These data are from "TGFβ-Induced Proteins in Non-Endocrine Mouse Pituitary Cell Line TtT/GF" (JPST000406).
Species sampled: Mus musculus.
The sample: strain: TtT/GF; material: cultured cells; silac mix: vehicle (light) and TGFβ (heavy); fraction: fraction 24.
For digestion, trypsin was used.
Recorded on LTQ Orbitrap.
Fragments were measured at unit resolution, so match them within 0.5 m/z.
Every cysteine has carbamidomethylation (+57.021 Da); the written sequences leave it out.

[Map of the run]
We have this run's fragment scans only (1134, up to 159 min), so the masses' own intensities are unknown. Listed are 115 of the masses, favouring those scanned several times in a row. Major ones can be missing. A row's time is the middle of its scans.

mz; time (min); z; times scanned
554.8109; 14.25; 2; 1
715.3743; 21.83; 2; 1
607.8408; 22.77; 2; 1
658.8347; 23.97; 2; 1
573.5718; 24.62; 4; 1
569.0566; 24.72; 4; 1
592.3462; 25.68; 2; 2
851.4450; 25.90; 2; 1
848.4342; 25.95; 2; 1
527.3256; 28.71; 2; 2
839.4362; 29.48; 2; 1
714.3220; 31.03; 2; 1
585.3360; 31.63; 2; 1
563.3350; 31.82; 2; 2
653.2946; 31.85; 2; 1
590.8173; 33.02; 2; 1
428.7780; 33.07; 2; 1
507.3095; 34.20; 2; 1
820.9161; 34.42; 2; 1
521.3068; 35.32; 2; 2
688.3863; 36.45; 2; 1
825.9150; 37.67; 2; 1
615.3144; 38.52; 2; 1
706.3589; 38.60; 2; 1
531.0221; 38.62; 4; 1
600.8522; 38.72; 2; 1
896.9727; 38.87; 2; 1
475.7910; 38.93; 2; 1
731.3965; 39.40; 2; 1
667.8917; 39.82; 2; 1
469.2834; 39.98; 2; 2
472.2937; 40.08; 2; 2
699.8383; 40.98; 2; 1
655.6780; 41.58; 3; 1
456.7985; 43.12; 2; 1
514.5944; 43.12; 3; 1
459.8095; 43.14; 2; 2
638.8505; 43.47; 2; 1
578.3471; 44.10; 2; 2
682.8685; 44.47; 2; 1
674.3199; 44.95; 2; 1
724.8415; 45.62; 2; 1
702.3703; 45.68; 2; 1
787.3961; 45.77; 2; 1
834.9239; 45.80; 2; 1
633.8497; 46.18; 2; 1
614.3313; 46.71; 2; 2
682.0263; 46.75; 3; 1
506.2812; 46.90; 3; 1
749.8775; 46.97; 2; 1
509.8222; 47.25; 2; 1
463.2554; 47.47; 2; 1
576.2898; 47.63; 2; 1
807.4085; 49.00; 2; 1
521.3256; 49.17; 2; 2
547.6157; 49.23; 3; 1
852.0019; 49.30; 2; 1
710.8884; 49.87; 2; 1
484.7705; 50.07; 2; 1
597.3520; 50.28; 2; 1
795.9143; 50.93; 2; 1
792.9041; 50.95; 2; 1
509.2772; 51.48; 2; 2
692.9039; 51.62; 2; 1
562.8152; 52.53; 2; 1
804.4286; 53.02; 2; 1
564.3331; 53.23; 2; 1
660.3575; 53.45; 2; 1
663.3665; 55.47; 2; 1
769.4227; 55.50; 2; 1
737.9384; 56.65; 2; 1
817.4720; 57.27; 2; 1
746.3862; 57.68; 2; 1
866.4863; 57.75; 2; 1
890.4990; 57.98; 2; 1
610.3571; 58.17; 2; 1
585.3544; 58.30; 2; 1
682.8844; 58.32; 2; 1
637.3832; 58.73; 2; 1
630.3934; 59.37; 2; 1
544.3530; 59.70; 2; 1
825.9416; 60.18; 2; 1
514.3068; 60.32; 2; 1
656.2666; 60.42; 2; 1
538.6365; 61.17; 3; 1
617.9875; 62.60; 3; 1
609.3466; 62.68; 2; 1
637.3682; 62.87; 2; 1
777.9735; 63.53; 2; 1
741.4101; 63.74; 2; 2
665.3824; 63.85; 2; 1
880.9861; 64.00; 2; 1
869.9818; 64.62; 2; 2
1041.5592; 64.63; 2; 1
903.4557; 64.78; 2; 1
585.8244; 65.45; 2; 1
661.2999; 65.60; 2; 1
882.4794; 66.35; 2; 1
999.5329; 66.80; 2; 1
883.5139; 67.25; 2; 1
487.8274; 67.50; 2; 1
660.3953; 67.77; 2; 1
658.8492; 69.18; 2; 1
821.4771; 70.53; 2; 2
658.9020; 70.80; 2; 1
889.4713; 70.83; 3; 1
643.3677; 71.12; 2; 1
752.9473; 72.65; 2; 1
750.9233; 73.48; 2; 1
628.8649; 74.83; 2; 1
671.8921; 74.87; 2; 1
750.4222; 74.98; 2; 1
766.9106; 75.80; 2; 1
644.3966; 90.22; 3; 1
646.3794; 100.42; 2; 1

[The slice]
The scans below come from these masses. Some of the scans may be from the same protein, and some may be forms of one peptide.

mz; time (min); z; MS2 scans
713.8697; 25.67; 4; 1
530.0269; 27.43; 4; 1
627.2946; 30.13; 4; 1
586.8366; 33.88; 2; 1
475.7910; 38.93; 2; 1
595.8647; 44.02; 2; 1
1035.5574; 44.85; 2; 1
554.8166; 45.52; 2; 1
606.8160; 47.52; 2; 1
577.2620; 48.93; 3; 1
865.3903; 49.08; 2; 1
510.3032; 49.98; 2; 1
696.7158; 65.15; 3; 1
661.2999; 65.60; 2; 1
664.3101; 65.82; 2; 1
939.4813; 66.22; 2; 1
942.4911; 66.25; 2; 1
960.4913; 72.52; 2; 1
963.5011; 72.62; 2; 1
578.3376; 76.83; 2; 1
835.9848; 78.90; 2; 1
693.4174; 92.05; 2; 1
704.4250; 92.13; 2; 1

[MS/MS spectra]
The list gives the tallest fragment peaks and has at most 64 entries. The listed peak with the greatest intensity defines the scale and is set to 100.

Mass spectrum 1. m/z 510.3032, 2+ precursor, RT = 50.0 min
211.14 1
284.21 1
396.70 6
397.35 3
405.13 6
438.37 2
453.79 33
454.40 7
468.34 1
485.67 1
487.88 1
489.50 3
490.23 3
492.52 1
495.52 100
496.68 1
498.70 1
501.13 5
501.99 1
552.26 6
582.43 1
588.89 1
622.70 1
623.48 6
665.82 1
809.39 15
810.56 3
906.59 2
Fragment assignments:
397.35,b3
453.79,y8(2+)
468.34,b4
495.52,y4
496.68,y4 iso1
552.26,y5
623.48,y6
809.39,y7
810.56,y7 iso1
Proposed peptide: LPWAGQLTK[+6.0201]
Confidence: very high, 99%
Close rivals: -
From: Pre-B-cell leukemia transcription factor-interacting protein 1 (Pbxip1, Q3TVI8)

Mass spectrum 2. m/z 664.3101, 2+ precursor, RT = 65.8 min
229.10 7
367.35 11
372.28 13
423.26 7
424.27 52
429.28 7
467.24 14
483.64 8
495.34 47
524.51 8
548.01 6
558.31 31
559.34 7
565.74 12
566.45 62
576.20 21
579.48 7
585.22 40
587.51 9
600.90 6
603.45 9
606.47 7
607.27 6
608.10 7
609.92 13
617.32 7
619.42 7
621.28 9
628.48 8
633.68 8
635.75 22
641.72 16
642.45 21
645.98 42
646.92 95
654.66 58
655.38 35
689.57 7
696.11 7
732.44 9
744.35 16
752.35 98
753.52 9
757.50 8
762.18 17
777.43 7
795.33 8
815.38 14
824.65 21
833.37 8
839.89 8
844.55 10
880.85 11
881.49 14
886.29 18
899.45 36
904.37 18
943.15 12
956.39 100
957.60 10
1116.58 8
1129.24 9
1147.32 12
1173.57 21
Fragment assignments:
367.35,y2
424.27,y3
429.28,b5
495.34,y4
566.45,y5
576.20,b6
587.51,y10(2+)
635.75,y11(2+)
655.38,precursor-H2O(2+)
744.35,b7-H2O
752.35,y6
753.52,y6 iso1
762.18,b7
815.38,b8-H2O
833.37,b8
881.49,y7-H2O
886.29,b9-H2O
899.45,y7
904.37,b9
956.39,y8
1116.58,y9
1147.32,b11
1173.57,y10
Proposed peptide: GPGCGFWAAGWR[+6.0201]
Confidence: very high, 99%
Close rivals: -
From: Pre-mRNA-processing-splicing factor 8 (Prpf8, Q99PV0)

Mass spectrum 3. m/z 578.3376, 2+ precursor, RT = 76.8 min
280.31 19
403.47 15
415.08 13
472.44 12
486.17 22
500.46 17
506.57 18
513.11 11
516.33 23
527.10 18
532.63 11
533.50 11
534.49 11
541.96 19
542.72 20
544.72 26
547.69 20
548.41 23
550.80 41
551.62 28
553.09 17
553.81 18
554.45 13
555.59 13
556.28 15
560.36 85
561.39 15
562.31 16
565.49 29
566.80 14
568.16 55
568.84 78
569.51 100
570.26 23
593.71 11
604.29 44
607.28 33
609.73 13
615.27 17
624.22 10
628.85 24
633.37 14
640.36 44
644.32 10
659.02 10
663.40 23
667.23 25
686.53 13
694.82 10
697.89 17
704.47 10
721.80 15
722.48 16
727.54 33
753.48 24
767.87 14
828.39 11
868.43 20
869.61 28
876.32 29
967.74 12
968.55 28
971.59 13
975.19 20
Fragment assignments:
280.31,y2
516.33,b5
569.51,precursor-H2O(2+)
640.36,y5
753.48,y6
971.59,y8
Proposed peptide: ALFAISCLVR[+6.0201]
Confidence: very high, 99%
Close rivals: -
From: Hsp70-binding protein 1 (Hspbp1, Q99P31)

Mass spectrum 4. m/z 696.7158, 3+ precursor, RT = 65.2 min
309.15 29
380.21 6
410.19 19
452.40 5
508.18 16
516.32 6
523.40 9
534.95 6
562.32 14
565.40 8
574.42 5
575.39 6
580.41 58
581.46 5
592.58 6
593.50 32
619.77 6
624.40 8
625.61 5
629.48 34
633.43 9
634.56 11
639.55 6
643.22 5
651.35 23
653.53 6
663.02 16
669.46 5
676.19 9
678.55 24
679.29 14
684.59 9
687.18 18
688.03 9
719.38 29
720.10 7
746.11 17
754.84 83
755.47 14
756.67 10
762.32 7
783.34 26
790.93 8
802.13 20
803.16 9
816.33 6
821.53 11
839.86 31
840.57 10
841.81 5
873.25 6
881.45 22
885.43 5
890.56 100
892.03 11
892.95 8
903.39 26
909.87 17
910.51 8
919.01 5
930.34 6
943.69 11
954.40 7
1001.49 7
Fragment assignments:
309.15,y3 or b4
380.21,b5
410.19,y4
508.18,b6
516.32,y11(2+)
523.40,y5
562.32,y6-H2O
580.41,y6
581.46,y6 iso1
593.50,y13(2+)
634.56,b15(2+)
651.35,y7
663.02,b16(2+)
719.38,b17(2+)
754.84,b18(2+)
762.32,y17(2+)
783.34,b19(2+)
790.93,y18(2+)
816.33,b10
821.53,y9
839.86,b20(2+)
881.45,b21-H2O(2+) or y20-H2O(2+)
885.43,b11-H2O
890.56,y20(2+) or b21(2+)
903.39,b11
Proposed peptide: GPPGAQGPPGSPGPLGIAGLTGAR[+6.0201]
Confidence: very high, 99%
Close rivals: -
From: Collagen alpha-1(III) chain (Col3a1, P08121)

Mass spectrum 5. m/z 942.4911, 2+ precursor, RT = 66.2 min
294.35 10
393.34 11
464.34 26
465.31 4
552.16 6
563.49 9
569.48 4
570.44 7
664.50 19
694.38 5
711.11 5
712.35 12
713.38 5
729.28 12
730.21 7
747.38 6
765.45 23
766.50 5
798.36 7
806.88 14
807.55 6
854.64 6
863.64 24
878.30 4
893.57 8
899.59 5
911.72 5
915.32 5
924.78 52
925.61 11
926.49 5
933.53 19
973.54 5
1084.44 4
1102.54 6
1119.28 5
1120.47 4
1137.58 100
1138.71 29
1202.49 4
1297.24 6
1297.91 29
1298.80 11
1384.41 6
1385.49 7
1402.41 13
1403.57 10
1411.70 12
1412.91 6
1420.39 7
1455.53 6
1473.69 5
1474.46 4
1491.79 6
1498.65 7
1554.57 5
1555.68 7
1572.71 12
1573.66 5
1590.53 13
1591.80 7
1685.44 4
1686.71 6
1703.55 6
Fragment assignments:
294.35,y2
393.34,y3
464.34,y4
465.31,y4 iso1
563.49,y5
570.44,b7-NH3
664.50,y6
729.28,b8-H2O
747.38,b8
765.45,y7
766.50,y7 iso1
806.88,y15(2+)
863.64,y16(2+)
893.57,y8
933.53,precursor-H2O(2+)
973.54,b10-H2O
1102.54,b11-NH3
1137.58,y10
1138.71,y10 iso1
1202.49,b12-H2O
1297.91,y11
1298.80,y11 iso1
1411.70,y12
1473.69,b15-H2O
1491.79,b15
1498.65,y13
1555.68,y14
1572.71,b16-H2O
1590.53,b16
1686.71,b17-NH3
Proposed peptide: GTLGGSNCPFQTTVAVLR[+6.0201]
Confidence: very high, 99%
Close rivals: -
From: Heme oxygenase 2 (Hmox2, O70252)

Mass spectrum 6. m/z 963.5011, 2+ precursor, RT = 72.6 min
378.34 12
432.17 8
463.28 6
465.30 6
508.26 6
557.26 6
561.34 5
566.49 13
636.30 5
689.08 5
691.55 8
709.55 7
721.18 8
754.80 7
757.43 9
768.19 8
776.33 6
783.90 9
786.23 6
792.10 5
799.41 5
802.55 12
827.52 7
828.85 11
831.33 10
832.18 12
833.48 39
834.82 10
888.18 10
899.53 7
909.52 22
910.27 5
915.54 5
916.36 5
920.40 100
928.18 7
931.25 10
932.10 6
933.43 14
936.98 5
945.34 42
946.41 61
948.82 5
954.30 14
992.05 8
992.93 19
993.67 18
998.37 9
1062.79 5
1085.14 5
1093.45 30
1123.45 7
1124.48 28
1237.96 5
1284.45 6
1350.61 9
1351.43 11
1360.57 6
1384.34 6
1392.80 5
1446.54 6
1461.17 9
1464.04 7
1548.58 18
Fragment assignments:
378.34,y4
465.30,y5
557.26,b6-H2O
566.49,y6
783.90,y16(2+)
802.55,b8
833.48,y9
915.54,b9-H2O
933.43,b9
954.30,precursor-H2O(2+)
993.67,y10
1093.45,b10
1124.48,y11
1351.43,y13
1360.57,b13
1548.58,b15
Proposed peptide: FVLSGANIMCPGLTSPGAK[+6.0201]
Confidence: very high, 99%
Close rivals: -
From: Malignant T-cell-amplified sequence 1 (Mcts1, Q9DB27) (or a close relative)

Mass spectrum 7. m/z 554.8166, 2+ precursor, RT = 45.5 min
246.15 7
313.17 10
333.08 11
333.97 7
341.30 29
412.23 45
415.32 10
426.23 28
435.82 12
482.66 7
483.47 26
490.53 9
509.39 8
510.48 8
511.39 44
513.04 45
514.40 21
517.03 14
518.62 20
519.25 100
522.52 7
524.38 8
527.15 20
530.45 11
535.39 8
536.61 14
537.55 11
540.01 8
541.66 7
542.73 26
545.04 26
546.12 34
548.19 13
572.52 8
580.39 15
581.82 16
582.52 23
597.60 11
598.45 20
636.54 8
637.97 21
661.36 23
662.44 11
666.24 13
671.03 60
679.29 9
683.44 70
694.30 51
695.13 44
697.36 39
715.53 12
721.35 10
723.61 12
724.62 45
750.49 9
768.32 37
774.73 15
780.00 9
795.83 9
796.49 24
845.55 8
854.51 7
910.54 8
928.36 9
Fragment assignments:
313.17,b4
341.30,y2
412.23,y3
426.23,b5
509.39,b6-H2O
511.39,y4
546.12,precursor-H2O(2+)
580.39,b7-H2O
582.52,y5
598.45,b7
683.44,y6
697.36,b8
750.49,b9-H2O
768.32,b9
796.49,y7
910.54,b10-H2O
928.36,b10
Proposed peptide: GAALITAVACR[+6.0201]
Confidence: very high, 99%
Close rivals: -
From: Hexokinase-2 (Hk2, O08528)

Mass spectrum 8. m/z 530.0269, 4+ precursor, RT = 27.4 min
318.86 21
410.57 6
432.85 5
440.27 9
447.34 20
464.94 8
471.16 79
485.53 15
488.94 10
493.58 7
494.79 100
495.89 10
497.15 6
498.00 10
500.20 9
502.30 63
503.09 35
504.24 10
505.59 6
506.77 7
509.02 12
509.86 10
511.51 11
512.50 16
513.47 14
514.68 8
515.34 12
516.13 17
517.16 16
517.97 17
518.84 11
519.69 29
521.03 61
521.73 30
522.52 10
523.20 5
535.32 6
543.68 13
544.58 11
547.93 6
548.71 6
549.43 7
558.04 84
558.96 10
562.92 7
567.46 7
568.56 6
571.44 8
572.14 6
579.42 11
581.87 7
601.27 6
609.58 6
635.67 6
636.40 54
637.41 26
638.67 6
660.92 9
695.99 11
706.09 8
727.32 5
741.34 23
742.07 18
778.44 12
Fragment assignments:
318.86,y5(2+)
440.27,y3 or b5
471.16,b14(3+)
494.79,b15(3+)
502.30,y9(2+)
558.04,b11(2+)
636.40,y5
637.41,y5 iso1
695.99,y12(2+)
706.09,b14(2+)
727.32,b8
741.34,b15(2+)
778.44,y7
Proposed peptide: HASSGSTVHIHPQAAPVVCR[+6.0201]
Confidence: very high, 99%
Close rivals: -
From: E3 ubiquitin-protein ligase HUWE1 (Huwe1, Q7TMY8)

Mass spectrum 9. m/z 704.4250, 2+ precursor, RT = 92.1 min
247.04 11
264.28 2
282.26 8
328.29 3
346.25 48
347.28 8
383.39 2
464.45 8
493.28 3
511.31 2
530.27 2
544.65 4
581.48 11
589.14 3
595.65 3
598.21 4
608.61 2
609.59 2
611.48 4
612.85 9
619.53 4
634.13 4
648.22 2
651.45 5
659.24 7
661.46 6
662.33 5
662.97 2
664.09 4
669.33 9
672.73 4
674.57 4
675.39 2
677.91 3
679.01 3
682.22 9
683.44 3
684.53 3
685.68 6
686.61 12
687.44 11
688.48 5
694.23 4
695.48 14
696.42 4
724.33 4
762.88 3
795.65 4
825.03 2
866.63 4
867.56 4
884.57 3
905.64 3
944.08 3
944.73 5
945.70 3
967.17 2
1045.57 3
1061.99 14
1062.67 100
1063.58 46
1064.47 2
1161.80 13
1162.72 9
Fragment assignments:
247.04,b2
328.29,b3-H2O
346.25,b3
464.45,y4
581.48,y11(2+)
611.48,y5
695.48,precursor-H2O(2+)
795.65,y7
866.63,y8
944.73,b9
945.70,b9 iso1
1062.67,y10
1063.58,y10 iso1
1161.80,y11
1162.72,y11 iso1
Proposed peptide: M[+15.9949]VVPVAALFTPLK[+6.0201]
Confidence: very high, 99%
Close rivals: -
From: Protein transport protein Sec23A (Sec23a, Q01405)

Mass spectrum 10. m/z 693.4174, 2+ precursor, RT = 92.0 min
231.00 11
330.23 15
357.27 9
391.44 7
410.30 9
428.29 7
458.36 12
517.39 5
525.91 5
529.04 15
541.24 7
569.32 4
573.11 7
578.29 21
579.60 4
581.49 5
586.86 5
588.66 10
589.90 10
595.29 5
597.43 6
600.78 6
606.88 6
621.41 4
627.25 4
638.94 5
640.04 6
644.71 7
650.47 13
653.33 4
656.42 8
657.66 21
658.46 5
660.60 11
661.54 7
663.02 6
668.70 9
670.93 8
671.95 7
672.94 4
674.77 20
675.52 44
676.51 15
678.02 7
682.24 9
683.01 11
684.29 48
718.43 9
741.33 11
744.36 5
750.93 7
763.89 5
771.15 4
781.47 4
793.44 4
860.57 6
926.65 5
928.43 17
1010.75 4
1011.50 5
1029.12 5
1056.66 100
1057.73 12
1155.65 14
Fragment assignments:
231.00,b2
330.23,b3
357.27,y3
458.36,y4
529.04,y10(2+)
578.29,y11(2+)
597.43,b6
650.47,b7-H2O
684.29,precursor-H2O(2+)
718.43,y6
781.47,b8
860.57,y8
928.43,b9
1011.50,b10-H2O
1056.66,y10
1057.73,y10 iso1
1155.65,y11
Proposed peptide: MVVPVAALFTPLK
Confidence: very high, 99%
Close rivals: -
From: Protein transport protein Sec23A (Sec23a, Q01405)

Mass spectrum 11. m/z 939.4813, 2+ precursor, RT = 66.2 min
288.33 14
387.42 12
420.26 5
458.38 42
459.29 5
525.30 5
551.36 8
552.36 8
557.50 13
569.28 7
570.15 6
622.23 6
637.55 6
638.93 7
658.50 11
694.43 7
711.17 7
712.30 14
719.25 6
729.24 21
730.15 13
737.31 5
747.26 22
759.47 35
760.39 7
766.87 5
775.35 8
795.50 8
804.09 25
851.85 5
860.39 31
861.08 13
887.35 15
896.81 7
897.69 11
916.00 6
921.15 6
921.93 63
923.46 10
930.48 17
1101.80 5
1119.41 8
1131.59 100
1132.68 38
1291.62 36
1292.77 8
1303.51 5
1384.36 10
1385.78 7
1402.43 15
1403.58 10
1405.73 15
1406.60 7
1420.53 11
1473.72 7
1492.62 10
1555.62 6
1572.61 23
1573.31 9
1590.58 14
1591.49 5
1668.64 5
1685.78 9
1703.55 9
Against scan 5, the neutral mass is about 6.02 Da lighter. Recurring here: scan 5's b8 and b16. Shifted by that mass: that scan's y2 to 288.33, y3 to 387.42, y4 to 458.38, y5 to 557.50, y6 to 658.50.
Fragment assignments:
288.33,y2
387.42,y3
458.38,y4
459.29,y4 iso1
557.50,y5
569.28,b7-H2O
658.50,y6
694.43,y12-H2O(2+)
719.25,a8
729.24,b8-H2O
747.26,b8
759.47,y7
760.39,y7 iso1
775.35,y14(2+)
804.09,y15(2+)
860.39,y16(2+)
887.35,y8
930.48,precursor-H2O(2+)
1119.41,b11
1131.59,y10
1132.68,y10 iso1
1291.62,y11
1292.77,y11 iso1
1303.51,b13-H2O
1405.73,y12
1406.60,y12 iso1
1420.53,b14
1473.72,b15-H2O
1492.62,y13
1572.61,b16-H2O
1590.58,b16
1591.49,b16 iso1
1685.78,b17-H2O
Proposed peptide: GTLGGSNCPFQTTVAVLR
Confidence: very high, 99%
Close rivals: -
From: Heme oxygenase 2 (Hmox2, O70252)

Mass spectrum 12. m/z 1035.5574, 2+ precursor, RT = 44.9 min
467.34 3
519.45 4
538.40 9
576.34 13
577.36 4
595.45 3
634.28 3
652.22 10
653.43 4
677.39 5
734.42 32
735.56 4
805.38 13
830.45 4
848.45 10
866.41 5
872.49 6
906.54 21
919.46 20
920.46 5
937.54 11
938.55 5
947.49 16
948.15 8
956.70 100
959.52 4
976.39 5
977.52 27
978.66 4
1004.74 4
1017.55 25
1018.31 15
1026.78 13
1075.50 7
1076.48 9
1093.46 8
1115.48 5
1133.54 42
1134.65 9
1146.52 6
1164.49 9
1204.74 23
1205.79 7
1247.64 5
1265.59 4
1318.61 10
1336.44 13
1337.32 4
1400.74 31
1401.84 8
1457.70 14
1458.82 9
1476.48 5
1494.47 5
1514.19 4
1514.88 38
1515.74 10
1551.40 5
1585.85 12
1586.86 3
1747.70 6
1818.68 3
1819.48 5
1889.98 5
Fragment assignments:
467.34,b6-H2O
519.45,y5
538.40,b7-H2O
576.34,y6
577.36,y6 iso1
595.45,b8-H2O
652.22,b9-H2O
677.39,y7
734.42,y8
735.56,y8 iso1
805.38,y9
848.45,b11-H2O
866.41,b11
872.49,y21(2+)
906.54,y10
919.46,b12-H2O
920.46,b12-H2O iso1
937.54,b12
938.55,b12 iso1
947.49,y23-H2O(2+)
956.70,y23(2+)
959.52,y11-H2O
976.39,b13-H2O
977.52,y11
978.66,y11 iso1
1026.78,precursor-H2O(2+)
1075.50,b14-H2O
1076.48,y12
1093.46,b14
1115.48,y13-H2O
1133.54,y13
1134.65,y13 iso1
1146.52,b15-H2O
1164.49,b15
1204.74,y14
1205.79,y14 iso1
1247.64,b16-H2O
1265.59,b16
1318.61,b17-H2O
1336.44,b17
1337.32,b17 iso1
1400.74,y16
1401.84,y16 iso1
1457.70,y17
1458.82,y17 iso1
1514.88,y18
1515.74,y18 iso1
1585.85,y19
1586.86,y19 iso1
1747.70,b22
1889.98,b24
Proposed peptide: ASPAGTAGGPVAGVATAGTGPVAAR[+6.0201]
Confidence: very high, 99%
Close rivals: -
From: Transcription initiation factor TFIID subunit 10 (Taf10, Q8K0H5)

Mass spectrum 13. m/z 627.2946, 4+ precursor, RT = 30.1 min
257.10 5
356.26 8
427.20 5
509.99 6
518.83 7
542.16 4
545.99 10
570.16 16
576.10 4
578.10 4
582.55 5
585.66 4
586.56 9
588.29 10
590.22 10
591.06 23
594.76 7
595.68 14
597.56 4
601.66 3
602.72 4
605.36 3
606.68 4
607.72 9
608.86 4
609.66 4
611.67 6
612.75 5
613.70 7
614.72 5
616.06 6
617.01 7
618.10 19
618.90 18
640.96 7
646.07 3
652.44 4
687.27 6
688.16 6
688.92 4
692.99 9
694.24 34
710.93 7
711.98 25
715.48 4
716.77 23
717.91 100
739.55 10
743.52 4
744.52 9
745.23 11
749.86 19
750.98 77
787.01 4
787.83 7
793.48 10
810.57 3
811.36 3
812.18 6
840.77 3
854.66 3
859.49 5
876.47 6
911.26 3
Fragment assignments:
257.10,b3
356.26,b4
427.20,b5
570.16,b6-NH3 or y4-H2O
588.29,y4
607.72,y17(3+)
694.24,y19(3+)
710.93,y12(2+)
717.91,y20(3+)
739.55,y13(2+)
750.98,y21(3+)
793.48,y22(3+)
811.36,y15(2+)
859.49,y7
Proposed peptide: AGQVACVAQGSGHTHSVGTICCSR[+6.0201]
Confidence: very high, 99%
Close rivals: -
From: Transducin beta-like protein 3 (Tbl3, Q8C4J7)

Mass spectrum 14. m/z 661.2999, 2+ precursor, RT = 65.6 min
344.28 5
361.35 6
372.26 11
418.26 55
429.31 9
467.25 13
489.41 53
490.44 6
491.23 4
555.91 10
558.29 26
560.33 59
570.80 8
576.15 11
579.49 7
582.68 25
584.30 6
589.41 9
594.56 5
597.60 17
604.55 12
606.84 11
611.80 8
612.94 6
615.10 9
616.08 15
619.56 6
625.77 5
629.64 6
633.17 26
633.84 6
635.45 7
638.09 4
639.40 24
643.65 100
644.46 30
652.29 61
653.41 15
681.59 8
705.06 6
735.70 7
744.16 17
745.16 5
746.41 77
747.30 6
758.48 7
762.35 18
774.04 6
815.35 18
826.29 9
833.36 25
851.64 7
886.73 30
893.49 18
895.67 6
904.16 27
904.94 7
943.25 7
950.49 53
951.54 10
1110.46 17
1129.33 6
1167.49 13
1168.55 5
Relative to scan 2, the neutral mass is about 6.02 Da lighter. Recurring here: that scan's b5, b6, b7 and b8. Shifted by that mass: scan 2's y2 to 361.35, y3 to 418.26, y4 to 489.41, y5 to 560.33, y6 to 746.41.
Fragment assignments:
361.35,y2
372.26,b4
418.26,y3
429.31,b5
489.41,y4
490.44,y4 iso1
555.91,y9(2+)
558.29,b6-H2O
560.33,y5
576.15,b6
584.30,y10(2+)
652.29,precursor-H2O(2+)
746.41,y6
747.30,y6 iso1
762.35,b7
815.35,b8-H2O
833.36,b8
893.49,y7
950.49,y8
951.54,y8 iso1
1110.46,y9
1167.49,y10
1168.55,y10 iso1
Proposed peptide: GPGCGFWAAGWR
Confidence: very high, 99%
Close rivals: -
From: Pre-mRNA-processing-splicing factor 8 (Prpf8, Q99PV0)

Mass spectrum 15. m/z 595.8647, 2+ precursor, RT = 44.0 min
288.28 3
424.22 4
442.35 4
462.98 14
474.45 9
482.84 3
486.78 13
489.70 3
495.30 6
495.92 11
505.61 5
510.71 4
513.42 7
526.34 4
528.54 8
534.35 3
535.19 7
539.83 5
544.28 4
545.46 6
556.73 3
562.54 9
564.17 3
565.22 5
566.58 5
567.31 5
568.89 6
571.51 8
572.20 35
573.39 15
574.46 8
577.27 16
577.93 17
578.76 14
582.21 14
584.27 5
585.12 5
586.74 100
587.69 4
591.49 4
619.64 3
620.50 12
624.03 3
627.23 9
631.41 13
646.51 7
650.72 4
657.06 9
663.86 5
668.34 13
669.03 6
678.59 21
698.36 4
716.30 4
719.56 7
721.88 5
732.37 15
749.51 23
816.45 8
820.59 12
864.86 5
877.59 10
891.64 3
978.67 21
Fragment assignments:
424.22,b5-H2O
442.35,b5
495.30,b6-H2O
513.42,b6
586.74,precursor-H2O(2+)
591.49,y5
678.59,y6
749.51,y7
820.59,y8
891.64,y9
978.67,y10
Proposed peptide: LVSAAASPSLIR[+6.0201]
Confidence: very high, 99%
Close rivals: -
From: Lamina-associated polypeptide 2, isoforms alpha/zeta (Tmpo, Q61033)

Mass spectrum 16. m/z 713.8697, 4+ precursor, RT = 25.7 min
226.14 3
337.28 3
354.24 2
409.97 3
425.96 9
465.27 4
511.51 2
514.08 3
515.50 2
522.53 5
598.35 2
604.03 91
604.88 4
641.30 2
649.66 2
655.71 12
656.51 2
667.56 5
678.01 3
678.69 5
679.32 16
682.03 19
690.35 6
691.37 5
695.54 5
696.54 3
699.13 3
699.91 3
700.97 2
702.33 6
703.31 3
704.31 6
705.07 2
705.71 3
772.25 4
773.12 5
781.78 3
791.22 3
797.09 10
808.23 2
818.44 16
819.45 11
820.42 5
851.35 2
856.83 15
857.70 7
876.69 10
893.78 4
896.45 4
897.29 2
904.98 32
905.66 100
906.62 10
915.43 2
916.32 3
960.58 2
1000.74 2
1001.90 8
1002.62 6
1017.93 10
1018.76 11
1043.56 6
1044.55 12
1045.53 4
Fragment assignments:
226.14,b2
465.27,b5
604.03,y16(3+)
655.71,y11(2+)
679.32,y18(3+)
690.35,b7
797.09,y21(3+)
818.44,b8
819.45,b8 iso1
851.35,y7
856.83,y15(2+)
876.69,y24(3+)
905.66,y16(2+)
915.43,b9
1017.93,y18(2+)
1043.56,b10
Proposed peptide: KPPAAPQQPQPPAPHPPQHPQ[+0.9840]NQAHR
Confidence: low, 40%
Close rivals: KPPAAPQQPQPPAPHPPQHPQN[+0.9840]QAHR [very low, 20%]; KPPAAPQQPQPPAPHPPQHPQNQ[+0.9840]AHR [very low, 20%]; KPPAAPQQPQPPAPHPPQ[+0.9840]HPQNQAHR [very low, 15%]
These differ only in where the modification sits.
From: Cytoskeleton-associated protein 4 (Ckap4, Q8BMK4)

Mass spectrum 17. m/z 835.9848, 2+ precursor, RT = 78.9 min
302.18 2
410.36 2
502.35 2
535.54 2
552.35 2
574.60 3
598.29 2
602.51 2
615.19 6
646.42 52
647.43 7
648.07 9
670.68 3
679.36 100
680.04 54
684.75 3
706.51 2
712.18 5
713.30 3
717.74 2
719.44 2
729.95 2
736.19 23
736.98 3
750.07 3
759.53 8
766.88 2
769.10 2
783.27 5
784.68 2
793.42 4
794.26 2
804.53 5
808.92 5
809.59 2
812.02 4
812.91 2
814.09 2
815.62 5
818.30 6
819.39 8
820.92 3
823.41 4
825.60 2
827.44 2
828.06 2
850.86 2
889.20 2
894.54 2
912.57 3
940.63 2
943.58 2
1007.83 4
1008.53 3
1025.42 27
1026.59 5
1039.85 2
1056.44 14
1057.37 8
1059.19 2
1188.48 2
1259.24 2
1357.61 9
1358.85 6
Fragment assignments:
615.19,b6
646.42,y6
647.43,y6 iso1
679.36,y13(2+)
712.18,b7
713.30,b7 iso1
736.19,y14(2+)
759.53,y7
1025.42,b10
1026.59,b10 iso1
1056.44,y10
1057.37,y10 iso1
1357.61,y13
Proposed peptide: TVIPGM[+15.9949]PTVIPPGLTR[+6.0201]
Confidence: high, 85%
Close rivals: -
From: Splicing factor 1 (Sf1, Q64213)

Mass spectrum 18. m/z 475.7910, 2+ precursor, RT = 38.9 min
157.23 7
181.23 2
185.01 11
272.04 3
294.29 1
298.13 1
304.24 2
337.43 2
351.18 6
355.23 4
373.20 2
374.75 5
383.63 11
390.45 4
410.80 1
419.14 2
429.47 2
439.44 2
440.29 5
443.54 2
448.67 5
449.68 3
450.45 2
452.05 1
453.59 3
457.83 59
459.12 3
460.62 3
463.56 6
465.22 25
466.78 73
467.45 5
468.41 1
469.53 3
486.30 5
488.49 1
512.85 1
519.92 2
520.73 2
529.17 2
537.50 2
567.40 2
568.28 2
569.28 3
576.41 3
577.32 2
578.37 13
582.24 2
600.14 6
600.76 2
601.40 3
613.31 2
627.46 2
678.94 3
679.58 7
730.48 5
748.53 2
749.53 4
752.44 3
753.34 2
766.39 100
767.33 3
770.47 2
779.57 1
Fragment assignments:
181.23,y1
185.01,b2
272.04,b3
351.18,y3
355.23,b4-H2O
373.20,b4
383.63,y7(2+)
465.22,y4
466.78,precursor-H2O(2+)
486.30,b5
578.37,y5
600.14,b6
752.44,b8-H2O
766.39,y7
767.33,y7 iso1
770.47,b8
Proposed peptide: AISTLNGLR[+6.0201]
Confidence: very high, 99%
Close rivals: -
From: ELAV-like protein 1 (Elavl1, P70372)

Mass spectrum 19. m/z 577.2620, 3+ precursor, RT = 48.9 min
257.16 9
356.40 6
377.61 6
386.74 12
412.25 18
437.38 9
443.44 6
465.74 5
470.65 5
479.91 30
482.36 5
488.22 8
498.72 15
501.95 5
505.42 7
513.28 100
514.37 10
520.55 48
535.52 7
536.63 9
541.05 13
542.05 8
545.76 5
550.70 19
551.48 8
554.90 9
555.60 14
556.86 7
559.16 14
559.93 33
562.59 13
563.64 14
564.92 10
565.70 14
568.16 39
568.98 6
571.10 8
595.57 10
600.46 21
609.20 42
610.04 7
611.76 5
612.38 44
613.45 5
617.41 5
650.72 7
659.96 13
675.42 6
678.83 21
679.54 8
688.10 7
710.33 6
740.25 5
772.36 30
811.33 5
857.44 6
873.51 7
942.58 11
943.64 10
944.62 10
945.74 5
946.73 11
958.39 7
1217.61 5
Fragment assignments:
257.16,y4(2+)
386.74,y6(2+)
412.25,y3
437.38,y7(2+)
479.91,b8(2+)
501.95,y8-H2O(2+)
513.28,y4
514.37,y4 iso1
550.70,b9-H2O(2+)
559.93,b9(2+)
600.46,b10-H2O(2+)
609.20,b10(2+)
612.38,y5
613.45,y5 iso1
659.96,b11(2+)
678.83,y11-H2O(2+)
688.10,y11(2+)
710.33,b6
772.36,y6
857.44,b7
873.51,y7
958.39,b8
1217.61,b10
Proposed peptide: AFHPPCFTCVTCAR[+6.0201]
Confidence: very high, 99%
Close rivals: -
From: Filamin-binding LIM protein 1 (Fblim1, Q71FD7)

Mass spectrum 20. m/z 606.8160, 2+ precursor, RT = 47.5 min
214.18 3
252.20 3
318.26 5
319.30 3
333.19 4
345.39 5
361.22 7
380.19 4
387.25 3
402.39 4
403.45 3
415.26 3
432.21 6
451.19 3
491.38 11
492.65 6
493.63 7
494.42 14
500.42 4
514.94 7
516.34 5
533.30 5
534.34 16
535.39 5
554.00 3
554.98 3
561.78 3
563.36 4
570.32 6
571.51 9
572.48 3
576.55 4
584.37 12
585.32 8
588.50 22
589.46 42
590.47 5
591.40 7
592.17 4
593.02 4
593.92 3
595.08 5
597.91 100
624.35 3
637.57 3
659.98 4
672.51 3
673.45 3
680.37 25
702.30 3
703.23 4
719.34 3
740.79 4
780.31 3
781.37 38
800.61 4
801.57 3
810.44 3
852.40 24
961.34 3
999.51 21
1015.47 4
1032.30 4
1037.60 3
Fragment assignments:
214.18,b2
252.20,y2
333.19,a3
361.22,b3
380.19,y3
415.26,b4-NH3
432.21,b4
491.38,y8-H2O(2+)
494.42,y4
516.34,b5-NH3
533.30,b5
597.91,precursor-H2O(2+)
680.37,y5
702.30,b6-NH3
719.34,b6
781.37,y6
852.40,y7
999.51,y8
1015.47,b9-NH3
Proposed peptide: VNFATWNQAR[+6.0201]
Confidence: very high, 99%
Close rivals: -
From: General transcription factor IIF subunit 1 (Gtf2f1, Q3THK3)

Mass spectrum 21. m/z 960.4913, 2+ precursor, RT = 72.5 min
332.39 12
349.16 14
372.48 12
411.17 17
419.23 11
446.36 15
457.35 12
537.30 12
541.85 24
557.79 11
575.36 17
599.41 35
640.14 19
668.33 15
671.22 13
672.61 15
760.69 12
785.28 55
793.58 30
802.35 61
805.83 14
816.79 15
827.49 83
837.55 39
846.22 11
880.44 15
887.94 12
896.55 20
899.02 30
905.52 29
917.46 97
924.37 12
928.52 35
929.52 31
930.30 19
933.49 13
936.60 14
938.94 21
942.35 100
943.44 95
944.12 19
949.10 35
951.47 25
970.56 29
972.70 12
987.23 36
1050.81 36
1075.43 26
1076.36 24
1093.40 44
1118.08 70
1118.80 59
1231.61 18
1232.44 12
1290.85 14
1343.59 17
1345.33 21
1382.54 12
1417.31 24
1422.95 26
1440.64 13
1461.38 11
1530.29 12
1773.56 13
Compared with scan 6, this peptide measures about 6.02 Da lighter. The peaks in common include scan 6's b8, b9 and b10. Shifted by that mass: that scan's y9 to 827.49, y10 to 987.23, y13 to 1345.33.
Fragment assignments:
419.23,a4
575.36,b6
671.22,b7-H2O
785.28,b8-NH3
802.35,b8
827.49,y9
837.55,y17(2+)
933.49,b9
951.47,precursor-H2O(2+)
987.23,y10
1075.43,b10-H2O
1093.40,b10
1231.61,y12
1232.44,y12 iso1
1343.59,b13-NH3
1345.33,y13
Proposed peptide: FVLSGANIMCPGLTSPGAK
Confidence: very high, 99%
Close rivals: -
From: Malignant T-cell-amplified sequence 1 (Mcts1, Q9DB27) (or a close relative)

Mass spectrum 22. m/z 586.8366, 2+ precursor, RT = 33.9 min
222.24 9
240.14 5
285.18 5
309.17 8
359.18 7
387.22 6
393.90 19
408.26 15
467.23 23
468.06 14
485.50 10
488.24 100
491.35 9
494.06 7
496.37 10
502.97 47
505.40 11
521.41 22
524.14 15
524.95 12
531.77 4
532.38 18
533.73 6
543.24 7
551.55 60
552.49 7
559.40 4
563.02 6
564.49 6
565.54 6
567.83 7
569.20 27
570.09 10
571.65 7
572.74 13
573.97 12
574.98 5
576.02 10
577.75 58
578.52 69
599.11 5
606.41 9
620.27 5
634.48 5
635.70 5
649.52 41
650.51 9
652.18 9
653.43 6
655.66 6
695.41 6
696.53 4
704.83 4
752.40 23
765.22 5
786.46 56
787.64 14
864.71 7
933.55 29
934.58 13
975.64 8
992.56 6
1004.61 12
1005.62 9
Fragment assignments:
222.24,b3-H2O
240.14,b3
309.17,y2
359.18,a4
387.22,b4
393.90,y6(2+)
408.26,y3
467.23,y7(2+)
502.97,y8(2+)
521.41,y4
524.14,b5
551.55,y9(2+)
577.75,precursor-H2O(2+)
649.52,y5
650.51,y5 iso1
786.46,y6
787.64,y6 iso1
933.55,y7
934.58,y7 iso1
992.56,b9
1004.61,y8
1005.62,y8 iso1
Proposed peptide: APAFHQLVQR[+6.0201]
Confidence: very high, 99%
Close rivals: -
From: Zinc finger SWIM domain-containing protein 8 (Zswim8, Q3UHH1)

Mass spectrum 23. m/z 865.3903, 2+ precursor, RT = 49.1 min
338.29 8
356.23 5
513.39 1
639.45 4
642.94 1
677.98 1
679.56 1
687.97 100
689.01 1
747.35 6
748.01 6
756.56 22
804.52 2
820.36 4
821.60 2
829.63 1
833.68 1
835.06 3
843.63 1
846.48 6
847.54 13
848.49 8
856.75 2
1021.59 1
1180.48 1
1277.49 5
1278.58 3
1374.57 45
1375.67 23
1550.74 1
Fragment assignments:
338.29,b3-H2O
356.23,b3
639.45,y10(2+)
687.97,y11(2+)
747.35,y12-H2O(2+)
756.56,y12(2+)
1277.49,y10
1278.58,y10 iso1
1374.57,y11
1375.67,y11 iso1
Proposed peptide: AFHPPCFTCVTCAR[+6.0201]
Confidence: high, 90%
Close rivals: -
From: Filamin-binding LIM protein 1 (Fblim1, Q71FD7)

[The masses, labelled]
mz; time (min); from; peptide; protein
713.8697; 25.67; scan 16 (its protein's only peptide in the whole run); KPPAAPQQPQPPAPHPPQHPQ[+0.9840]NQAHR (site uncertain); Ckap4 (rests on one peptide)
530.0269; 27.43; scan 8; HASSGSTVHIHPQAAPVVCR[+6.0201]; Huwe1
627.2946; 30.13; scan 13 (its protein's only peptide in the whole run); AGQVACVAQGSGHTHSVGTICCSR[+6.0201]; Tbl3 (rests on one peptide)
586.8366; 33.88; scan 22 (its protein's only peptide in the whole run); APAFHQLVQR[+6.0201]; Zswim8 (rests on one peptide)
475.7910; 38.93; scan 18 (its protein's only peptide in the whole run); AISTLNGLR[+6.0201]; Elavl1 (rests on one peptide)
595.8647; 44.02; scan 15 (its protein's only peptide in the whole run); LVSAAASPSLIR[+6.0201]; Tmpo (rests on one peptide)
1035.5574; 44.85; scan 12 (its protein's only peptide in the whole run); ASPAGTAGGPVAGVATAGTGPVAAR[+6.0201]; Taf10 (rests on one peptide)
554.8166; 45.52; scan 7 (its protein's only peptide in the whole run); GAALITAVACR[+6.0201]; Hk2 (rests on one peptide)
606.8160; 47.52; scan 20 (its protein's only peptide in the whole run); VNFATWNQAR[+6.0201]; Gtf2f1 (rests on one peptide)
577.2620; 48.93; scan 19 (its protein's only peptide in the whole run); AFHPPCFTCVTCAR[+6.0201]; Fblim1 (rests on one peptide)
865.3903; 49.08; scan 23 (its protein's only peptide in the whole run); AFHPPCFTCVTCAR[+6.0201]; Fblim1 (rests on one peptide)
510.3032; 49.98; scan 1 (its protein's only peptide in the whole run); LPWAGQLTK[+6.0201]; Pbxip1 (rests on one peptide)
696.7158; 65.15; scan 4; GPPGAQGPPGSPGPLGIAGLTGAR[+6.0201]; Col3a1
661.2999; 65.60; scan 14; GPGCGFWAAGWR; Prpf8
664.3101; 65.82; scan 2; GPGCGFWAAGWR[+6.0201]; Prpf8
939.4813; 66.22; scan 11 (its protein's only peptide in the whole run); GTLGGSNCPFQTTVAVLR; Hmox2 (rests on one peptide)
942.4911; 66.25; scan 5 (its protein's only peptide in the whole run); GTLGGSNCPFQTTVAVLR[+6.0201]; Hmox2 (rests on one peptide)
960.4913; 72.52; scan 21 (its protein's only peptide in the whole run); FVLSGANIMCPGLTSPGAK; Mcts1 (or a close relative) (rests on one peptide)
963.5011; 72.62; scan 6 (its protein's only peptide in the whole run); FVLSGANIMCPGLTSPGAK[+6.0201]; Mcts1 (or a close relative) (rests on one peptide)
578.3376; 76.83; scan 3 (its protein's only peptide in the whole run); ALFAISCLVR[+6.0201]; Hspbp1 (rests on one peptide)
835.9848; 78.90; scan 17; TVIPGM[+15.9949]PTVIPPGLTR[+6.0201]; Sf1
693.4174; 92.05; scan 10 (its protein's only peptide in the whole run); MVVPVAALFTPLK; Sec23a (rests on one peptide)
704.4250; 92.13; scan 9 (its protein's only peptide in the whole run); M[+15.9949]VVPVAALFTPLK[+6.0201]; Sec23a (rests on one peptide)